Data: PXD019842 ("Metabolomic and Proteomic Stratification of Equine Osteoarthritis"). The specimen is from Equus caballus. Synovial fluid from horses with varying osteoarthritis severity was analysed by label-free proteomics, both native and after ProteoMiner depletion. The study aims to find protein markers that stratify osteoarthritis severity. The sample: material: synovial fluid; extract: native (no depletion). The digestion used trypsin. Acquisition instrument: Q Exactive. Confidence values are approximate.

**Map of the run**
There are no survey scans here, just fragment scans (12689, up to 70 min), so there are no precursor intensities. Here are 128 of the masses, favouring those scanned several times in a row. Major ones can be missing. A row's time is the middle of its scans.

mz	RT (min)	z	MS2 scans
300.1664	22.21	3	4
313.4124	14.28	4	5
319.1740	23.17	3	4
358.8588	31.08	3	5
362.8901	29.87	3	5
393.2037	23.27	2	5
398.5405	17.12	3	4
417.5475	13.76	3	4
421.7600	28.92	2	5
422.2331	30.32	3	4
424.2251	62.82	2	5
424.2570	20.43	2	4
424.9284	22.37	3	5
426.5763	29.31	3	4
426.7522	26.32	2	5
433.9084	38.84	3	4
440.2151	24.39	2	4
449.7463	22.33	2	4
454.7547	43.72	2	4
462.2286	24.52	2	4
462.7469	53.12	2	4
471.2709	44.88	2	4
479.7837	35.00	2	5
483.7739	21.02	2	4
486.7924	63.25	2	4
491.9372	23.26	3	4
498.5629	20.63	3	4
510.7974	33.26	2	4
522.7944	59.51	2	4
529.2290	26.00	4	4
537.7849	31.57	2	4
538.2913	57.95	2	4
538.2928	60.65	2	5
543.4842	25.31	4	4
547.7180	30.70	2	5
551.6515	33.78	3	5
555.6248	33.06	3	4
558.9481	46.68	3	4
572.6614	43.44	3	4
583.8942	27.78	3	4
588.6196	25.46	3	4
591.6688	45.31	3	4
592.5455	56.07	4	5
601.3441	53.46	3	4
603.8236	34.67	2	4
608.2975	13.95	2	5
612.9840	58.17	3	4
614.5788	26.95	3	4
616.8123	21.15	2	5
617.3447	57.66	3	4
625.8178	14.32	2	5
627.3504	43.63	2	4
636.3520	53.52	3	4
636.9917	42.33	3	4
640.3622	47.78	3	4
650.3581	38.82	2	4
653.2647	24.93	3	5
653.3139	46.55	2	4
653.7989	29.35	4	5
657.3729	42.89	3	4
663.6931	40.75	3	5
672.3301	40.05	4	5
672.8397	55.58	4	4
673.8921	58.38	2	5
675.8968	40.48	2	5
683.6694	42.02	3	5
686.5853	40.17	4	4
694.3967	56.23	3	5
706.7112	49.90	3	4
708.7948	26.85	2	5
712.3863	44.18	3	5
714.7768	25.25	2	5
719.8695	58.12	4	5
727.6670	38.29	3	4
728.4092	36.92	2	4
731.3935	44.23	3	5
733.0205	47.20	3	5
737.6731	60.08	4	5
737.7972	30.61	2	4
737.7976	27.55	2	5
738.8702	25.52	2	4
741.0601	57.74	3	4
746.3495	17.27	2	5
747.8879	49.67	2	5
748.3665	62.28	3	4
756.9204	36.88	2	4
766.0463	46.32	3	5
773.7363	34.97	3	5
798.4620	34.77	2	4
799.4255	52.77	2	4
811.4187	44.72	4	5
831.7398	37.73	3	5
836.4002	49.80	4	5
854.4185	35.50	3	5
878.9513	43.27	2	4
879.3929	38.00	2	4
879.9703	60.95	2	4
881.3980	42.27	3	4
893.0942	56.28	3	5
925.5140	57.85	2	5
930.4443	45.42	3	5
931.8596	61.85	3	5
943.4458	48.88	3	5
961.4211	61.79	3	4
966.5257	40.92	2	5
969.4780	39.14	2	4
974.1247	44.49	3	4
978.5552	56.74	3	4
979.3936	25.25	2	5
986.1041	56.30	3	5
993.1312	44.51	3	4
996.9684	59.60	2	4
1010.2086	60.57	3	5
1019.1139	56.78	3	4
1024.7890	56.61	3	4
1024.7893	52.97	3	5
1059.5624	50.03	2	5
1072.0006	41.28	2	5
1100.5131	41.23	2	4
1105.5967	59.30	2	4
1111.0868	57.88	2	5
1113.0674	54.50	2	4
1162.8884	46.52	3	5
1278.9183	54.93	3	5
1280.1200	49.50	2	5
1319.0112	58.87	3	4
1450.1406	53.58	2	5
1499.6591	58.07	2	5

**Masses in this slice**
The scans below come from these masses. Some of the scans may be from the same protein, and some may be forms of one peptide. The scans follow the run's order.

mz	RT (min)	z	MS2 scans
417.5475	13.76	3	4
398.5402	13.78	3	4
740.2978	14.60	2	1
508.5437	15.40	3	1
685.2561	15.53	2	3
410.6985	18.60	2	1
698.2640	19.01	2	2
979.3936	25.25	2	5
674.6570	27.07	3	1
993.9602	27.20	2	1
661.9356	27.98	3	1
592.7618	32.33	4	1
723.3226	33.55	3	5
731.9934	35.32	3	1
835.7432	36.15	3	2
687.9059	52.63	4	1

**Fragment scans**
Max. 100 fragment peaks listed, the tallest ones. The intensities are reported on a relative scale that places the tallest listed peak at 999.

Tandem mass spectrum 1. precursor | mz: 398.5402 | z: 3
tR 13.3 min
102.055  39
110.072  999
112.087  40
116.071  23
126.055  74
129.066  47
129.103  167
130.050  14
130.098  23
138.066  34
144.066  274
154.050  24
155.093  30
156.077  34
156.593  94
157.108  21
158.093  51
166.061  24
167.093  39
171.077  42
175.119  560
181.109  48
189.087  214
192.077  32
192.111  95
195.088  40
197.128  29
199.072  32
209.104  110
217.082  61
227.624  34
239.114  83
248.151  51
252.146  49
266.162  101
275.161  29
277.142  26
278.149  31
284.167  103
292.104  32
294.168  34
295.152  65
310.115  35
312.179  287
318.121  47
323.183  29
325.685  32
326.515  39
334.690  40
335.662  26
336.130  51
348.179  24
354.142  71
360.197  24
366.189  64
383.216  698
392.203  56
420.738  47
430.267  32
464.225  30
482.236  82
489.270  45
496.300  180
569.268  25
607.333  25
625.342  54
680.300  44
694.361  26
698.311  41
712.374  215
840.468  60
Interpretation: DTHKSEIAHR
Match probability: 0.99
Next best: none
Annotated peaks: 102.055 -> Imm-E; 110.072 -> Imm-H; 112.087 -> Imm-R-NH3; 156.593 -> y2²⁺; 157.108 -> y1-H2O; 158.093 -> y1-NH3; 175.119 -> y1; 181.109 -> int. AH-CO; 189.087 -> a2; 192.111 -> y3²⁺; 199.072 -> b2-H2O; 209.104 -> int. AH; 217.082 -> b2; 239.114 -> int. TH; 266.162 -> int. HK; 294.168 -> y2-H2O; 295.152 -> y2-NH3; 312.179 -> y2; 326.515 -> y8³⁺; 336.130 -> b3-H2O; 348.179 -> y6-NH3²⁺; 354.142 -> b3; 360.197 -> y9³⁺; 366.189 -> y3-NH3; 383.216 -> y3; 420.738 -> y7²⁺; 464.225 -> b4-H2O; 482.236 -> b4; 489.270 -> y8²⁺; 496.300 -> y4; 569.268 -> b5; 607.333 -> y5-H2O; 625.342 -> y5; 680.300 -> b6-H2O; 694.361 -> y6-H2O; 698.311 -> b6; 712.374 -> y6; 840.468 -> y7

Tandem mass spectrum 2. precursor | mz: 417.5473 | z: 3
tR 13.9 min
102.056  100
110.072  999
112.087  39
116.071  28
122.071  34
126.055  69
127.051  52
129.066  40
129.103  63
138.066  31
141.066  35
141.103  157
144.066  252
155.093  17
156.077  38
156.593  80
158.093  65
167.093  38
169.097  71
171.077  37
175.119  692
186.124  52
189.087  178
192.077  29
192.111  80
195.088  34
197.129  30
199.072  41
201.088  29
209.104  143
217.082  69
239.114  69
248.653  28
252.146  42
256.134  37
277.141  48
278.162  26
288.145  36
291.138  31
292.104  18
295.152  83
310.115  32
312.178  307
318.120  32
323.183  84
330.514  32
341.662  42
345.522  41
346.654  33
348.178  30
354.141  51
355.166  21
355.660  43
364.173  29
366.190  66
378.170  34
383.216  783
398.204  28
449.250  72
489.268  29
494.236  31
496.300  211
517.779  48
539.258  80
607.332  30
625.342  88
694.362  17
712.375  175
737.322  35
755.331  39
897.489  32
Compared with scan 1, the neutral mass is about 57.02 Da heavier. Shared peaks include scan 1's y1, y2, y2²⁺, y3, y3²⁺, y4, y5 and y6. Shifted by that mass, divided by the ion's charge: that scan's b4 to 539.258, b6 to 755.331, y7 to 897.489, y7²⁺ to 449.250, y8²⁺ to 517.779.
Interpretation: DTHK[+57.0215]SEIAHR
Match probability: 0.90
Next best: none
Annotated peaks: 102.056 -> Imm-E; 110.072 -> Imm-H; 112.087 -> Imm-R-NH3; 156.593 -> y2²⁺; 158.093 -> y1-NH3; 175.119 -> y1; 189.087 -> a2; 192.111 -> y3²⁺; 199.072 -> b2-H2O; 209.104 -> int. AH; 217.082 -> b2; 239.114 -> int. TH; 248.653 -> y4²⁺; 295.152 -> y2-NH3; 312.178 -> y2; 323.183 -> int. HK[+57.0215]; 345.522 -> y8³⁺; 348.178 -> y6-NH3²⁺; 354.141 -> b3; 366.190 -> y3-NH3; 378.170 -> b6²⁺; 383.216 -> y3; 449.250 -> y7²⁺; 496.300 -> y4; 517.779 -> y8²⁺; 539.258 -> b4; 607.332 -> y5-H2O; 625.342 -> y5; 694.362 -> y6-H2O; 712.375 -> y6; 737.322 -> b6-H2O; 755.331 -> b6; 897.489 -> y7

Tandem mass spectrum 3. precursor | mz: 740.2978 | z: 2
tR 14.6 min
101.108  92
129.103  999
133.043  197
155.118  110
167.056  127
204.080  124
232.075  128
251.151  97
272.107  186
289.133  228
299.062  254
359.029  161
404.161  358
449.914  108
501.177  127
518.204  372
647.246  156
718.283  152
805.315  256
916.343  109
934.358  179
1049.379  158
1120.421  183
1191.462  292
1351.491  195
Interpretation: KC[+57.0215]AADESAENC[+57.0215]D[-18.0106]K
Match probability: 0.90
Next best: none
Annotated peaks: 101.108 -> a1; 129.103 -> y1-H2O; 133.043 -> Imm-C(cam); 204.080 -> int. C[+57.0215]A-CO; 232.075 -> int. C[+57.0215]A; 272.107 -> b2-NH3; 289.133 -> b2; 404.161 -> y3; 501.177 -> y4-NH3; 518.204 -> y4; 647.246 -> y5; 718.283 -> y6; 805.315 -> y7; 916.343 -> y8-H2O; 934.358 -> y8; 1049.379 -> y9; 1120.421 -> y10; 1191.462 -> y11; 1351.491 -> y12

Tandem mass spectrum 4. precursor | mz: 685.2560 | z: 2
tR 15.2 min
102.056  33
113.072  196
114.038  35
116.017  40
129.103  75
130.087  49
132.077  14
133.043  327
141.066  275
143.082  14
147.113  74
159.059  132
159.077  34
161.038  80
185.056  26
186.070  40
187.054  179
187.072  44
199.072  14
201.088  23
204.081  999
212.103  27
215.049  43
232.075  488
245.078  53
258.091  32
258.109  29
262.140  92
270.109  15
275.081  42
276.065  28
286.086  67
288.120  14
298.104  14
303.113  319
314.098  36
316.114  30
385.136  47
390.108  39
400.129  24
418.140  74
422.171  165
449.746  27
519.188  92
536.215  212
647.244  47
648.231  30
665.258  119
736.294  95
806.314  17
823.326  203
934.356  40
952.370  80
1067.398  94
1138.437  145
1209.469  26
Interpretation: C[+57.0215]AADESAENC[+57.0215]DK
Match probability: 0.99
Next best: none
Annotated peaks: 102.056 -> Imm-E; 129.103 -> y1-H2O; 130.087 -> y1-NH3; 133.043 -> a1; 141.066 -> int. SA-H2O; 143.082 -> int. AA; 147.113 -> y1; 159.077 -> int. SA; 187.072 -> int. AD; 201.088 -> int. AE; 204.081 -> a2; 232.075 -> b2; 245.078 -> int. DE; 258.109 -> int. AAD; 262.140 -> y2; 270.109 -> int. ESA-H2O; 275.081 -> int. NC[+57.0215]; 276.065 -> int. C[+57.0215]D; 288.120 -> int. ESA; 298.104 -> int. ADE-H2O; 303.113 -> b3; 316.114 -> int. ADE; 390.108 -> int. NC[+57.0215]D; 400.129 -> b4-H2O; 418.140 -> b4; 422.171 -> y3; 519.188 -> y4-NH3; 536.215 -> y4; 647.244 -> y5-H2O; 648.231 -> y5-NH3; 665.258 -> y5; 736.294 -> y6; 823.326 -> y7; 934.356 -> y8-H2O; 952.370 -> y8; 1067.398 -> y9; 1138.437 -> y10; 1209.469 -> y11

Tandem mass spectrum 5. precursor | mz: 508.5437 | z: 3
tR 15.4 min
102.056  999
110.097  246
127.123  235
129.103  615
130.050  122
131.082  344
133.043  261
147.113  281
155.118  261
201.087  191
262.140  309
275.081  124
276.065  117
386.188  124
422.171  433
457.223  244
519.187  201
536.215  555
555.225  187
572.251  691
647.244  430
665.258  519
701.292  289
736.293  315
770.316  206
Compared with scan 4, the neutral mass is about 154.11 Da heavier. Recurring here: that scan's y1, y2, y3, y4, y5 and y6. Moved by the same mass: that scan's b2 to 386.188 (b3 here), b3 to 457.223 (b4 here), b4 to 572.251 (b5 here).
Interpretation: [+26.0157]-KC[+57.0215]AADESAENC[+57.0215]DK
Match probability: 0.90
Next best: none
Annotated peaks: 102.056 -> Imm-E; 127.123 -> a1; 129.103 -> y1-H2O; 133.043 -> Imm-C(cam); 147.113 -> y1; 155.118 -> b1; 201.087 -> int. AE; 262.140 -> y2; 275.081 -> int. NC[+57.0215]; 276.065 -> int. C[+57.0215]D; 386.188 -> b3; 422.171 -> y3; 457.223 -> b4; 519.187 -> y4-NH3; 536.215 -> y4; 555.225 -> b5-NH3; 572.251 -> b5; 647.244 -> y5-H2O; 665.258 -> y5; 701.292 -> b6; 736.293 -> y6; 770.316 -> b7-H2O

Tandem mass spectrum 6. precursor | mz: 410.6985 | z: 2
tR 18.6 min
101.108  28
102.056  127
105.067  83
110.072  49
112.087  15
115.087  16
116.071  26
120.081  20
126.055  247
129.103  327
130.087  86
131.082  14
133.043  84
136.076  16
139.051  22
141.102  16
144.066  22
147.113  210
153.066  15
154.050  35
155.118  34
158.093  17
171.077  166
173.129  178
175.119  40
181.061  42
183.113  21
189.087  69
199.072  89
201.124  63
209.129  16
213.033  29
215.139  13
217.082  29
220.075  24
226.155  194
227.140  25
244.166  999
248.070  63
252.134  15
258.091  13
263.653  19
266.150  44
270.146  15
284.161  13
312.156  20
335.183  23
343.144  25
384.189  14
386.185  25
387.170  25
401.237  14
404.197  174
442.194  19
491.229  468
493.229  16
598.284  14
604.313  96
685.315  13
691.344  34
Interpretation: ESLSC[+57.0215]PK
Match probability: 0.99
Next best: none
Annotated peaks: 101.108 -> Imm-K; 102.056 -> a1; 129.103 -> y1-H2O; 130.087 -> y1-NH3; 133.043 -> Imm-C(cam); 147.113 -> y1; 173.129 -> int. SL-CO; 183.113 -> int. SL-H2O; 189.087 -> a2; 199.072 -> b2-H2O; 201.124 -> int. SL; 217.082 -> b2; 220.075 -> int. SC[+57.0215]-CO; 226.155 -> y2-H2O; 227.140 -> y2-NH3; 244.166 -> y2; 248.070 -> int. SC[+57.0215]; 258.091 -> int. C[+57.0215]P; 312.156 -> b3-H2O; 386.185 -> y3-H2O; 387.170 -> y3-NH3; 404.197 -> y3; 491.229 -> y4; 604.313 -> y5; 691.344 -> y6

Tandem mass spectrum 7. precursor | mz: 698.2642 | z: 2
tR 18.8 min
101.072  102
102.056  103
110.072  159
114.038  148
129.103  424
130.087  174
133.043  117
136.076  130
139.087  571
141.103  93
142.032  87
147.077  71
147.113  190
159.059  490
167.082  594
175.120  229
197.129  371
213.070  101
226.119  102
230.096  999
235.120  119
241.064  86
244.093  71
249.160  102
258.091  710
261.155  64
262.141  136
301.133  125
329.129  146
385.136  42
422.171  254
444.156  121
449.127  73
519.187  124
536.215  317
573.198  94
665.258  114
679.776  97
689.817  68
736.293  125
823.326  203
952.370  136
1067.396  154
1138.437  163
Compared with scan 4, the neutral mass is about 26.02 Da heavier. Shared peaks include scan 4's y3, y4, y5, y6, y7, y8, y9 and y10. Moved by the same mass: scan 4's b2 to 258.091, b3 to 329.129, b4 to 444.156.
Interpretation: [+26.0157]-C[+57.0215]AADESAENC[+57.0215]DK
Match probability: 0.85
Next best: none
Annotated peaks: 102.056 -> Imm-E; 129.103 -> y1-H2O; 130.087 -> y1-NH3; 133.043 -> Imm-C(cam); 147.113 -> y1; 159.059 -> a1; 230.096 -> a2; 244.093 -> int. EN; 258.091 -> b2; 262.141 -> y2; 301.133 -> a3; 329.129 -> b3; 422.171 -> y3; 444.156 -> b4; 519.187 -> y4-NH3; 536.215 -> y4; 573.198 -> b5; 665.258 -> y5; 736.293 -> y6; 823.326 -> y7; 952.370 -> y8; 1067.396 -> y9; 1138.437 -> y10

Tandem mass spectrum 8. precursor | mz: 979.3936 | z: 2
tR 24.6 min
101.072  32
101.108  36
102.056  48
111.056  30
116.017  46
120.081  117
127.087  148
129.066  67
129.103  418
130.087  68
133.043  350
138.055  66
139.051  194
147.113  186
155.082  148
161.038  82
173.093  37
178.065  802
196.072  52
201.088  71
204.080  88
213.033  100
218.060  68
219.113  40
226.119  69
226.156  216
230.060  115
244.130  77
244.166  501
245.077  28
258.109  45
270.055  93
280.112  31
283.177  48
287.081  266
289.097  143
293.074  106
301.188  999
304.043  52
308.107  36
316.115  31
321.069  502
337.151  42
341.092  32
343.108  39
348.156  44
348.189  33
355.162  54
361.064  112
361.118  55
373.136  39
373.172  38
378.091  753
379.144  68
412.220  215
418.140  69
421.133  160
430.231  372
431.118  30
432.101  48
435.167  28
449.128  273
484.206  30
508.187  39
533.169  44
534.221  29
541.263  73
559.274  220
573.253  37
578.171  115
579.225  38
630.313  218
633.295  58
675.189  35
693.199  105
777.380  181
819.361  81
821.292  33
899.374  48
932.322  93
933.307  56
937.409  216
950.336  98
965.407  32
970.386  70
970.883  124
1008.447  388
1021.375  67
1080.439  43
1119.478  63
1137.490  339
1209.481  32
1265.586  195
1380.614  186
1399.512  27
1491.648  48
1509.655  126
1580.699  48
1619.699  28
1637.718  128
Interpretation: C[+57.0215]C[+57.0215]GAEDKEAC[+57.0215]FAEEGPK
Match probability: 0.99
Next best: none
Annotated peaks: 101.072 -> int. GA-CO; 101.108 -> Imm-K; 102.056 -> Imm-E; 120.081 -> Imm-F; 127.087 -> int. GP-CO; 129.066 -> int. GA; 129.103 -> y1-H2O; 130.087 -> y1-NH3; 133.043 -> a1; 147.113 -> y1; 155.082 -> int. GP; 173.093 -> int. AE-CO; 201.088 -> int. AE; 218.060 -> int. C[+57.0215]G; 219.113 -> int. FA; 226.156 -> y2-H2O; 244.130 -> int. DK; 244.166 -> y2; 245.077 -> int. ED; 258.109 -> int. GAE; 280.112 -> int. C[+57.0215]F-CO; 283.177 -> y3-H2O; 289.097 -> int. C[+57.0215]GA; 293.074 -> a2; 301.188 -> y3; 308.107 -> int. C[+57.0215]F; 316.115 -> int. AED; 321.069 -> b2; 343.108 -> int. EAC[+57.0215]-H2O; 348.156 -> int. FAE; 355.162 -> int. EDK-H2O; 361.118 -> int. EAC[+57.0215]; 373.136 -> int. GAED; 373.172 -> int. EDK; 378.091 -> b3; 379.144 -> int. AC[+57.0215]F; 412.220 -> y4-H2O; 418.140 -> int. C[+57.0215]GAE; 421.133 -> a4; 430.231 -> y4; 431.118 -> b4-H2O; 449.128 -> b4; 508.187 -> int. EAC[+57.0215]F; 541.263 -> y5-H2O; 559.274 -> y5; 578.171 -> b5; 630.313 -> y6; 633.295 -> y11²⁺; 675.189 -> b6-H2O; 693.199 -> b6; 777.380 -> y7; 819.361 -> y15²⁺; 821.292 -> b7; 899.374 -> y16²⁺; 932.322 -> b8-H2O; 933.307 -> b8-NH3; 937.409 -> y8; 950.336 -> b8; 970.386 -> precursor-H2O²⁺; 970.883 -> precursor-NH3²⁺; 1008.447 -> y9; 1021.375 -> b9; 1119.478 -> y10-H2O; 1137.490 -> y10; 1265.586 -> y11; 1380.614 -> y12; 1399.512 -> b12; 1491.648 -> y13-H2O; 1509.655 -> y13; 1580.699 -> y14; 1619.699 -> y15-H2O; 1637.718 -> y15

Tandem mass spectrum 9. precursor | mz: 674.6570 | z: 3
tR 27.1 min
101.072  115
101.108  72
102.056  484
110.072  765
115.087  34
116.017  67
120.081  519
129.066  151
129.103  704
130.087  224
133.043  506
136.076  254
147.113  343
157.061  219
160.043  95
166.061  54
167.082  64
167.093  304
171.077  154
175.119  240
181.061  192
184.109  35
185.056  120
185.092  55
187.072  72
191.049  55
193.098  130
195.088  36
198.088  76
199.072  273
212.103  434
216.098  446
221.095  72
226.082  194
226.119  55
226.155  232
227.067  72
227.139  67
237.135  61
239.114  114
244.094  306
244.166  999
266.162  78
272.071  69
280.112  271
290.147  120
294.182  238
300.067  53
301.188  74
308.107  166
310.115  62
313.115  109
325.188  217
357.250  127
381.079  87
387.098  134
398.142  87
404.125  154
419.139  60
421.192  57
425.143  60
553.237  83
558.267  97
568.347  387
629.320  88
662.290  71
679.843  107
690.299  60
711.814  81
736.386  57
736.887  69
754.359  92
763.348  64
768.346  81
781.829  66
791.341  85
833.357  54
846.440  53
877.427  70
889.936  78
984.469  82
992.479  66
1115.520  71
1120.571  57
Interpretation: NEC[+57.0215]FLTHKDDH[+57.0215]PNLPK
Match probability: 0.50
Next best: NEC[+57.0215]FLTHKD[+57.0215]DHPNLPK [0.10]; NEC[+57.0215]FLTHKDD[+57.0215]HPNLPK [0.10]
Annotated peaks under the best match: 101.108 -> Imm-K; 102.056 -> Imm-E; 110.072 -> Imm-H; 120.081 -> Imm-F; 129.103 -> y1-H2O; 130.087 -> y1-NH3; 133.043 -> Imm-C(cam); 147.113 -> y1; 216.098 -> a2; 226.082 -> b2-H2O; 226.155 -> y2-H2O; 227.067 -> b2-NH3; 227.139 -> y2-NH3; 244.094 -> b2; 244.166 -> y2; 325.188 -> int. PNL; 357.250 -> y3; 387.098 -> b3-NH3; 404.125 -> b3; 421.192 -> int. C[+57.0215]FL; 425.143 -> int. DDH[+57.0215]; 553.237 -> int. KDDH[+57.0215]; 568.347 -> y5; 629.320 -> y10²⁺; 679.843 -> y11²⁺; 736.386 -> y12²⁺; 736.887 -> y12²⁺+i; 833.357 -> b13²⁺; 889.936 -> y14²⁺; 992.479 -> y8; 1120.571 -> y9

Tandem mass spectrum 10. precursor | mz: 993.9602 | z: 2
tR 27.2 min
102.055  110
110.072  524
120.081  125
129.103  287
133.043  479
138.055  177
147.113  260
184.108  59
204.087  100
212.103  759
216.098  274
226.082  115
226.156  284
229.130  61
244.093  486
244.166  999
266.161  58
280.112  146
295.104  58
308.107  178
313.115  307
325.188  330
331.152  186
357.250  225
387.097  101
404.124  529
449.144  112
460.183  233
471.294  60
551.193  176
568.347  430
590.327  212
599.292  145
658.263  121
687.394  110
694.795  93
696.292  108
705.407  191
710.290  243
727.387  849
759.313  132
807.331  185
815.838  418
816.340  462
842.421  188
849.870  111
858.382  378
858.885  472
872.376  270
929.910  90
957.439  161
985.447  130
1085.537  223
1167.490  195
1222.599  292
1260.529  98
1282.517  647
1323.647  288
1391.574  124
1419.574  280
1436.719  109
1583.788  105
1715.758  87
Interpretation: NEC[+57.0215]FLTHKDDHPNLPK with a sodium ion in place of a proton (+21.982 Da); the site is not settled
Match probability: 0.90
Next best: none
Annotated peaks: 102.055 -> Imm-E; 110.072 -> Imm-H; 120.081 -> Imm-F; 129.103 -> y1-H2O; 133.043 -> Imm-C(cam); 147.113 -> y1; 184.108 -> int. PN-CO; 212.103 -> int. PN; 216.098 -> a2; 226.082 -> b2-H2O; 226.156 -> y2-H2O; 244.093 -> b2; 244.166 -> y2; 266.161 -> int. HK; 280.112 -> int. C[+57.0215]F-CO; 308.107 -> int. C[+57.0215]F; 325.188 -> int. PNL; 357.250 -> y3; 387.097 -> b3-NH3; 404.124 -> b3; 471.294 -> y4; 551.193 -> b4; 568.347 -> y5; 705.407 -> y6; 710.290 -> b11²⁺; 807.331 -> b13-NH3²⁺; 815.838 -> b13²⁺; 816.340 -> b13²⁺+i; 842.421 -> y7; 872.376 -> b14²⁺; 957.439 -> y8; 985.447 -> precursor-NH3²⁺; 1085.537 -> y9; 1222.599 -> y10; 1282.517 -> b10; 1323.647 -> y11; 1391.574 -> a11; 1419.574 -> b11; 1436.719 -> y12; 1583.788 -> y13

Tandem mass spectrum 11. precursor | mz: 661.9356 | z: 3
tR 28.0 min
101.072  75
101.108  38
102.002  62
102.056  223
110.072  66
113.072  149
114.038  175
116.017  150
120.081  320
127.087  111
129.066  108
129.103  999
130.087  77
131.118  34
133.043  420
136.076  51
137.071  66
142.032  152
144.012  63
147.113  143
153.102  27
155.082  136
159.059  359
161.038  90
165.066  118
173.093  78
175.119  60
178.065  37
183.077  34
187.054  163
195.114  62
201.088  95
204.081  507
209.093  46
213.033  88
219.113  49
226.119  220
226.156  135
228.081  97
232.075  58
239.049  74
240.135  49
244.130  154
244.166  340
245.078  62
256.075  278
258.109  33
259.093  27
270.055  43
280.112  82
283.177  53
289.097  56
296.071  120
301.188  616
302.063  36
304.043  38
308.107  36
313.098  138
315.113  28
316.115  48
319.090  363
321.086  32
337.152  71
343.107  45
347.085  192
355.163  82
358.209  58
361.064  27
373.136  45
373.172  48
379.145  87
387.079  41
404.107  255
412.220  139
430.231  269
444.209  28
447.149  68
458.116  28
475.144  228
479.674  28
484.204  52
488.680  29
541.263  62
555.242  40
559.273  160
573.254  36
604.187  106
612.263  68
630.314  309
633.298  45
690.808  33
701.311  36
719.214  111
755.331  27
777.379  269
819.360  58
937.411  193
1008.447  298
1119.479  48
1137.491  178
Relative to scan 8, the neutral mass is about 26.01 Da heavier. Recurring here: that scan's y5, y6, y7, y8, y9, y10, y11²⁺ and y15²⁺. Shifted by that mass: scan 8's b2 to 347.085, b3 to 404.107, b4 to 475.144, b5 to 604.187, b6 to 719.214.
Interpretation: [+26.0157]-C[+57.0215]C[+57.0215]GAEDKEAC[+57.0215]FAEEGPK
Match probability: 0.90
Next best: none
Annotated peaks: 101.072 -> int. GA-CO; 101.108 -> Imm-K; 102.056 -> Imm-E; 120.081 -> Imm-F; 127.087 -> int. GP-CO; 129.066 -> int. GA; 129.103 -> y1-H2O; 130.087 -> y1-NH3; 133.043 -> Imm-C(cam); 147.113 -> y1; 155.082 -> int. GP; 159.059 -> a1; 173.093 -> int. AE-CO; 183.077 -> int. AE-H2O; 187.054 -> b1; 201.088 -> int. AE; 204.081 -> int. AC[+57.0215]-CO; 219.113 -> int. FA; 226.156 -> y2-H2O; 232.075 -> int. AC[+57.0215]; 244.130 -> int. DK; 244.166 -> y2; 245.078 -> int. ED; 258.109 -> int. GAE; 259.093 -> int. EE; 280.112 -> int. C[+57.0215]F-CO; 283.177 -> y3-H2O; 289.097 -> int. C[+57.0215]GA; 301.188 -> y3; 308.107 -> int. C[+57.0215]F; 316.115 -> int. AED; 319.090 -> a2; 347.085 -> b2; 355.163 -> int. EDK-H2O; 373.136 -> int. GAED; 373.172 -> int. EDK; 379.145 -> int. AC[+57.0215]F; 404.107 -> b3; 412.220 -> y4-H2O; 430.231 -> y4; 444.209 -> int. AEDK; 447.149 -> a4; 475.144 -> b4; 479.674 -> b8-H2O²⁺; 488.680 -> b8²⁺; 541.263 -> y5-H2O; 559.273 -> y5; 604.187 -> b5; 630.314 -> y6; 633.298 -> y11²⁺; 690.808 -> y12²⁺; 719.214 -> b6; 755.331 -> y13²⁺; 777.379 -> y7; 819.360 -> y15²⁺; 937.411 -> y8; 1008.447 -> y9; 1119.479 -> y10-H2O; 1137.491 -> y10

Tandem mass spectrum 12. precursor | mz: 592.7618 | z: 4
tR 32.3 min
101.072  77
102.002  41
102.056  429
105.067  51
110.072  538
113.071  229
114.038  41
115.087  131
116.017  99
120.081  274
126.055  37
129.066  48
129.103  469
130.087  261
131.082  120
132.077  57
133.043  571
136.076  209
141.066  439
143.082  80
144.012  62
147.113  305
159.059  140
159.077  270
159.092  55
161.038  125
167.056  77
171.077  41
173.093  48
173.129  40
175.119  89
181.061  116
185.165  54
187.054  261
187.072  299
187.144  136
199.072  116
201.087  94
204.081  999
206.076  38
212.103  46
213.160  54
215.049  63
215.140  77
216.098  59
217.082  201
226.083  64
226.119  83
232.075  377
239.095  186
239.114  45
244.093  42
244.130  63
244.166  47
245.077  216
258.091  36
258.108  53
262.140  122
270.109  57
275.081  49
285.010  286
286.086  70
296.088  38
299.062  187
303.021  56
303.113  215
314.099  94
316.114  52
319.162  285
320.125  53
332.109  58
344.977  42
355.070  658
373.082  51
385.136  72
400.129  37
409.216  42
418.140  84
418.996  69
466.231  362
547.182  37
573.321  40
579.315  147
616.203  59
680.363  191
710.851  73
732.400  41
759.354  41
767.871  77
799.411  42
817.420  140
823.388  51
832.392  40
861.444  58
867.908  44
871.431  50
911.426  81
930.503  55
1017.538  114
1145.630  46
Relative to scan 4, the neutral mass is about 998.52 Da heavier. Recurring here: that scan's b2, b3, b4, y1 and y2.
Interpretation: C[+57.0215]AADESAENC[+57.0215]DKSLHTLFGDK
Match probability: 0.99
Next best: none
Annotated peaks: 102.056 -> Imm-E; 110.072 -> Imm-H; 115.087 -> int. AA-CO; 120.081 -> Imm-F; 129.103 -> y1-H2O; 130.087 -> y1-NH3; 131.082 -> int. SA-CO; 133.043 -> a1; 141.066 -> int. SA-H2O; 143.082 -> int. AA; 147.113 -> y1; 159.077 -> int. SA; 173.093 -> int. AE-CO; 187.072 -> int. AD; 187.144 -> int. TL-CO; 199.072 -> int. ES-H2O; 201.087 -> int. AE; 204.081 -> a2; 215.140 -> int. TL; 216.098 -> int. EN-CO; 217.082 -> int. ES; 226.083 -> int. EN-H2O; 232.075 -> b2; 239.114 -> int. HT; 244.093 -> int. EN; 244.130 -> y2-H2O; 245.077 -> int. DE; 258.108 -> int. AAD; 262.140 -> y2; 275.081 -> int. NC[+57.0215]; 303.113 -> b3; 314.099 -> int. DES-H2O; 316.114 -> int. ADE; 319.162 -> y3; 320.125 -> int. FGD; 332.109 -> int. DES; 400.129 -> b4-H2O; 409.216 -> y7²⁺; 418.140 -> b4; 466.231 -> y4; 547.182 -> b5; 573.321 -> y10²⁺; 579.315 -> y5; 616.203 -> b6-H2O; 680.363 -> y6; 710.851 -> y12²⁺; 759.354 -> y13-NH3²⁺; 767.871 -> y13²⁺; 799.411 -> y7-H2O; 817.420 -> y7; 823.388 -> y14-H2O²⁺; 832.392 -> y14²⁺; 867.908 -> y15²⁺; 911.426 -> y16²⁺; 930.503 -> y8; 1017.538 -> y9; 1145.630 -> y10

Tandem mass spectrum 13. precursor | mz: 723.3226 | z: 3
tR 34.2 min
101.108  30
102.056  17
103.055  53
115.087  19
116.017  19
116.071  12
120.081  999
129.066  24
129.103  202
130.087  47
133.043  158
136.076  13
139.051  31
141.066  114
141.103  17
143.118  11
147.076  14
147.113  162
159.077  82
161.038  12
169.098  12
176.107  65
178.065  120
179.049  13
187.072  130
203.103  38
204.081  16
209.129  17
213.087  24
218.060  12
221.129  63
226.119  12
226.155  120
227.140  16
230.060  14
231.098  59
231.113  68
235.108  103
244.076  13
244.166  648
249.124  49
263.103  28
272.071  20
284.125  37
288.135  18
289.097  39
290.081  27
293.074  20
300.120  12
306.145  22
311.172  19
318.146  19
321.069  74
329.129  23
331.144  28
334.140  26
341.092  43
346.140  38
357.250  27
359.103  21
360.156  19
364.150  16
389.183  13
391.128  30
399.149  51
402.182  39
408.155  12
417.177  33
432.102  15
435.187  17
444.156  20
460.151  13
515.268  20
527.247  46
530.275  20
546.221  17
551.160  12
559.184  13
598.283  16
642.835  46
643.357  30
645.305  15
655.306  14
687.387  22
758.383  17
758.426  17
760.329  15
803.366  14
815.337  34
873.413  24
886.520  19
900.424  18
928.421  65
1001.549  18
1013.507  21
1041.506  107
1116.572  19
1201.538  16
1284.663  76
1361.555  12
Interpretation: ADFTEC[+57.0215]C[+57.0215]PADDKAGC[+57.0215]LIPK
Match probability: 0.99
Next best: none
Annotated peaks: 101.108 -> Imm-K; 102.056 -> Imm-E; 120.081 -> Imm-F; 129.066 -> int. AG; 129.103 -> y1-H2O; 130.087 -> y1-NH3; 133.043 -> Imm-C(cam); 141.103 -> int. PA-CO; 147.113 -> y1; 159.077 -> a2; 169.098 -> int. PA; 187.072 -> b2; 203.103 -> int. TE-CO; 213.087 -> int. TE-H2O; 218.060 -> int. GC[+57.0215]; 221.129 -> int. FT-CO; 226.155 -> y2-H2O; 227.140 -> y2-NH3; 231.098 -> int. TE; 231.113 -> int. FT-H2O; 235.108 -> int. DF-CO; 244.166 -> y2; 249.124 -> int. FT; 263.103 -> int. DF; 272.071 -> int. EC[+57.0215]-H2O; 284.125 -> int. PAD; 289.097 -> int. AGC[+57.0215]; 290.081 -> int. EC[+57.0215]; 293.074 -> int. C[+57.0215]C[+57.0215]-CO; 306.145 -> a3; 321.069 -> int. C[+57.0215]C[+57.0215]; 329.129 -> int. C[+57.0215]PA; 331.144 -> int. GC[+57.0215]L; 334.140 -> b3; 346.140 -> int. DFT-H2O; 357.250 -> y3; 364.150 -> int. DFT; 391.128 -> int. TEC[+57.0215]; 399.149 -> int. PADD; 402.182 -> int. AGC[+57.0215]L; 417.177 -> b4-H2O; 435.187 -> b4; 444.156 -> int. C[+57.0215]PAD; 527.247 -> int. PADDK; 546.221 -> b5-H2O; 551.160 -> int. TEC[+57.0215]C[+57.0215]; 598.283 -> int. PADDKA; 642.835 -> y12²⁺; 687.387 -> y6; 758.426 -> y7; 886.520 -> y8; 1001.549 -> y9; 1116.572 -> y10; 1284.663 -> y12

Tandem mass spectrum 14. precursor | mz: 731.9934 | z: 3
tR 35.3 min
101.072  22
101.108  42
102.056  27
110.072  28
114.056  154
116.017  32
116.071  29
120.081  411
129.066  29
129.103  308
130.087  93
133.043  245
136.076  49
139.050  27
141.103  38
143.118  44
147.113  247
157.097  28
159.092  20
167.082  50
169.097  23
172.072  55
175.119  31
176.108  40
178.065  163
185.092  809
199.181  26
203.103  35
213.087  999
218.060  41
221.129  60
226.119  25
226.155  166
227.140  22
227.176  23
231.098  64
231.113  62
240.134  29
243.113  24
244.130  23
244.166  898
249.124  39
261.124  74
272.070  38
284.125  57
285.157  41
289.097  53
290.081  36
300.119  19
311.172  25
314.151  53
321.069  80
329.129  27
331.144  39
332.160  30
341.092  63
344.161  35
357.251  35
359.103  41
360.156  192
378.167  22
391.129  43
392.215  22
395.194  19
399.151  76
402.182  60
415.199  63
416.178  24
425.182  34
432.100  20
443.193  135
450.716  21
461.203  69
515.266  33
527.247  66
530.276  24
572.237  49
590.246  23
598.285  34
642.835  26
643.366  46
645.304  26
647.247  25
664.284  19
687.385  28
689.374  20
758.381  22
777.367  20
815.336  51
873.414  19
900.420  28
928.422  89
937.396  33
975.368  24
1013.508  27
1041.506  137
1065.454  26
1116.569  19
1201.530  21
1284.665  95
Compared with scan 13, the neutral mass is about 26.01 Da heavier. The peaks in common include that scan's y1, y2, y3, y6, y10, y12 and y12²⁺. Moved by the same mass: that scan's b2 to 213.087, b3 to 360.156, b4 to 461.203.
Interpretation: [+26.0157]-ADFTEC[+57.0215]C[+57.0215]PADDKAGC[+57.0215]LIPK
Match probability: 0.90
Next best: none
Annotated peaks: 101.072 -> int. AG-CO; 101.108 -> Imm-K; 102.056 -> Imm-E; 120.081 -> Imm-F; 129.066 -> int. AG; 129.103 -> y1-H2O; 130.087 -> y1-NH3; 133.043 -> Imm-C(cam); 141.103 -> int. PA-CO; 147.113 -> y1; 169.097 -> int. PA; 185.092 -> a2; 199.181 -> int. LI-CO; 203.103 -> int. TE-CO; 213.087 -> b2; 218.060 -> int. GC[+57.0215]; 221.129 -> int. FT-CO; 226.155 -> y2-H2O; 227.140 -> y2-NH3; 227.176 -> int. LI; 231.098 -> int. TE; 231.113 -> int. FT-H2O; 244.130 -> int. DK; 244.166 -> y2; 249.124 -> int. FT; 272.070 -> int. EC[+57.0215]-H2O; 284.125 -> int. PAD; 289.097 -> int. AGC[+57.0215]; 290.081 -> int. EC[+57.0215]; 321.069 -> int. C[+57.0215]C[+57.0215]; 329.129 -> int. C[+57.0215]PA; 331.144 -> int. GC[+57.0215]L; 332.160 -> a3; 357.251 -> y3; 360.156 -> b3; 378.167 -> int. FTE; 391.129 -> int. TEC[+57.0215]; 399.151 -> int. PADD; 402.182 -> int. AGC[+57.0215]L; 443.193 -> b4-H2O; 461.203 -> b4; 527.247 -> int. PADDK; 572.237 -> b5-H2O; 590.246 -> b5; 598.285 -> int. PADDKA; 642.835 -> y12²⁺; 687.385 -> y6; 1116.569 -> y10; 1284.665 -> y12

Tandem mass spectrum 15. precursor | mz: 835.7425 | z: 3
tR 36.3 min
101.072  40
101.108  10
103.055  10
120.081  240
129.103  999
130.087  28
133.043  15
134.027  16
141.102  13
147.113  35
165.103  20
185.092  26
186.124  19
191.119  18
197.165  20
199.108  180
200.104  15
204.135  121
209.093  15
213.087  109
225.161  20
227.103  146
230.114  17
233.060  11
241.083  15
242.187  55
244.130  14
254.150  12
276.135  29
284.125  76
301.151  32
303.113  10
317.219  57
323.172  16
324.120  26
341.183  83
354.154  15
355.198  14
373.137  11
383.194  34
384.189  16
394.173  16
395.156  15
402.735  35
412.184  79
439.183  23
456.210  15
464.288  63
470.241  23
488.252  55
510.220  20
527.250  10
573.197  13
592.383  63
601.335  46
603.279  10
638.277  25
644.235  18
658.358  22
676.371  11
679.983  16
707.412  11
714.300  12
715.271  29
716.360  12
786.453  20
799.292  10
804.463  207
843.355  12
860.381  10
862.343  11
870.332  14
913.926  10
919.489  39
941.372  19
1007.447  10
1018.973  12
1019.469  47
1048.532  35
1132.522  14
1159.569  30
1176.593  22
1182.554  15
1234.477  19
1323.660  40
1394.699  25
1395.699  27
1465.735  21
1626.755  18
Interpretation: LKPEPDAQ[+0.9840]C[+57.0215]AAFQEDPDKFLGK
Match probability: 0.90
Next best: none
Annotated peaks: 101.072 -> Imm-Q; 101.108 -> Imm-K; 120.081 -> Imm-F; 129.103 -> y1-H2O; 130.087 -> y1-NH3; 133.043 -> Imm-C(cam); 147.113 -> y1; 186.124 -> y2-H2O; 204.135 -> y2; 225.161 -> b2-NH3; 242.187 -> b2; 284.125 -> int. PDA; 303.113 -> int. C[+57.0215]AA; 317.219 -> y3; 341.183 -> int. PDK; 355.198 -> int. KPE; 373.137 -> int. QED; 402.735 -> y7²⁺; 439.183 -> int. PEPD; 456.210 -> int. DPDK; 464.288 -> y4; 488.252 -> int. PDKF; 510.220 -> int. PEPDA; 573.197 -> int. PDAQ[+0.9840]C[+57.0215]; 592.383 -> y5; 601.335 -> int. PDKFL; 644.235 -> int. PDAQ[+0.9840]C[+57.0215]A; 658.358 -> int. PDKFLG; 707.412 -> y6; 786.453 -> y7-H2O; 804.463 -> y7; 919.489 -> y8; 1019.469 -> y18²⁺; 1048.532 -> y9; 1132.522 -> y20²⁺; 1159.569 -> y10-NH3; 1176.593 -> y10; 1182.554 -> b11; 1323.660 -> y11; 1394.699 -> y12; 1395.699 -> y12+i; 1465.735 -> y13

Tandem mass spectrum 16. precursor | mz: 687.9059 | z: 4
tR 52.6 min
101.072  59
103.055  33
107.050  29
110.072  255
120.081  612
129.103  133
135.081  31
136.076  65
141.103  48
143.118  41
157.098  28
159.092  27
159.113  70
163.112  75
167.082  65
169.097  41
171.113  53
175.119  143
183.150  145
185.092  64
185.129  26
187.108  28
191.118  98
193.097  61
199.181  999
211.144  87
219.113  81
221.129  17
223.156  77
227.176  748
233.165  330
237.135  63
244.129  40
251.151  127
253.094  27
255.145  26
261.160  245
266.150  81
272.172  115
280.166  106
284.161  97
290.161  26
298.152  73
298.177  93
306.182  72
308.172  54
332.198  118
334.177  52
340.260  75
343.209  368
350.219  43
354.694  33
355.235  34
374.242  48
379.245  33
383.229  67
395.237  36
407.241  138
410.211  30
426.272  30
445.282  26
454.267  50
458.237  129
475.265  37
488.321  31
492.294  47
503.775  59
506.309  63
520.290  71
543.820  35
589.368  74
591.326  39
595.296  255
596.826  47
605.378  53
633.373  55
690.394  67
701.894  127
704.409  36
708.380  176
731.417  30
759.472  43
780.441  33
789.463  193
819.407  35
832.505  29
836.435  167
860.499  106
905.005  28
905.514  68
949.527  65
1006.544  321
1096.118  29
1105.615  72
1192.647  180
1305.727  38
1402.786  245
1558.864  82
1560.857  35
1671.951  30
Interpretation: LLLFAPSVVHLGVPLSVGLQLHDAPR
Match probability: 0.99
Next best: none
Annotated peaks: 101.072 -> Imm-Q; 110.072 -> Imm-H; 120.081 -> Imm-F; 129.103 -> int. GV-CO; 141.103 -> int. AP-CO; 143.118 -> int. LG-CO; 157.098 -> int. GV; 159.113 -> int. SV-CO; 167.082 -> int. PS-H2O; 169.097 -> int. AP; 171.113 -> int. LG; 175.119 -> y1; 183.150 -> int. PL-CO; 185.092 -> int. PS; 187.108 -> int. SV; 191.118 -> int. FA-CO; 199.181 -> a2; 211.144 -> int. PL; 219.113 -> int. FA; 223.156 -> int. HL-CO; 227.176 -> b2; 233.165 -> int. LF-CO; 237.135 -> int. VH; 244.129 -> int. SVG; 251.151 -> int. HL; 253.094 -> int. HD; 255.145 -> y2-NH3; 261.160 -> int. LF; 266.150 -> int. PSV-H2O; 272.172 -> y2; 280.166 -> int. PLS-H2O; 284.161 -> int. PSV; 298.152 -> y5²⁺; 298.177 -> int. PLS; 308.172 -> int. HLG; 332.198 -> int. LFA; 340.260 -> b3; 343.209 -> y3; 350.219 -> int. VHL; 354.694 -> y6²⁺; 355.235 -> int. LQL; 374.242 -> int. LLF; 383.229 -> int. PSVV; 407.241 -> int. VHLG; 410.211 -> y7-NH3²⁺; 445.282 -> int. LLFA; 454.267 -> int. PLSVG; 458.237 -> y4; 475.265 -> y8²⁺; 492.294 -> int. LQLH; 503.775 -> y9²⁺; 520.290 -> int. PSVVH; 595.296 -> y5; 596.826 -> y11²⁺; 633.373 -> int. PSVVHL; 701.894 -> y13²⁺; 708.380 -> y6; 819.407 -> y7-NH3; 836.435 -> y7; 905.005 -> y17²⁺; 949.527 -> y8; 1006.544 -> y9; 1096.118 -> y21²⁺; 1105.615 -> y10; 1192.647 -> y11; 1305.727 -> y12; 1402.786 -> y13; 1558.864 -> y15; 1671.951 -> y16

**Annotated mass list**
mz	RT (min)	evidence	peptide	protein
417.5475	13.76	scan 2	DTHK[+57.0215]SEIAHR	ALB
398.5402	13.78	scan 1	DTHKSEIAHR	ALB
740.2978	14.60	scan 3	KC[+57.0215]AADESAENC[+57.0215]D[-18.0106]K	ALB
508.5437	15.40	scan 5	[+26.0157]-KC[+57.0215]AADESAENC[+57.0215]DK	ALB
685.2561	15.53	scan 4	C[+57.0215]AADESAENC[+57.0215]DK	ALB
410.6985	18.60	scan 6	ESLSC[+57.0215]PK	C4a anaphylatoxin (A0A9L0R7H5)
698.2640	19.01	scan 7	[+26.0157]-C[+57.0215]AADESAENC[+57.0215]DK	ALB
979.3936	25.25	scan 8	C[+57.0215]C[+57.0215]GAEDKEAC[+57.0215]FAEEGPK	a variant or close relative of ALB
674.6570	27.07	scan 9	NEC[+57.0215]FLTHKDDH[+57.0215]PNLPK (uncertain)	ALB, if the peptide is right
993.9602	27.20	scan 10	NEC[+57.0215]FLTHKDDHPNLPK with a sodium ion in place of a proton (+21.982 Da); the site is not settled	ALB
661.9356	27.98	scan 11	[+26.0157]-C[+57.0215]C[+57.0215]GAEDKEAC[+57.0215]FAEEGPK	a variant or close relative of ALB
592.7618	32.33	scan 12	C[+57.0215]AADESAENC[+57.0215]DKSLHTLFGDK	ALB
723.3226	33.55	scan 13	ADFTEC[+57.0215]C[+57.0215]PADDKAGC[+57.0215]LIPK	a variant or close relative of ALB
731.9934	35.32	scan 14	[+26.0157]-ADFTEC[+57.0215]C[+57.0215]PADDKAGC[+57.0215]LIPK	a variant or close relative of ALB
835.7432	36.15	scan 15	LKPEPDAQ[+0.9840]C[+57.0215]AAFQEDPDKFLGK	ALB
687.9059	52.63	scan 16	LLLFAPSVVHLGVPLSVGLQLHDAPR	C4a anaphylatoxin (A0A9L0R7H5)

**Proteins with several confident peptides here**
- Scans 1, 2, 3, 4, 5, 7, 8, 10, 11, 12, 13, 14 and 15: 8 peptides of Albumin (ALB, P35747) or of its close relatives. Scan 9 may belong here too.
- Scans 6 and 16: 2 peptides of C4a anaphylatoxin (LOC100059239, A0A9L0R7H5). These scans cover residues 23-48 and 665-671 of its 1744 residues.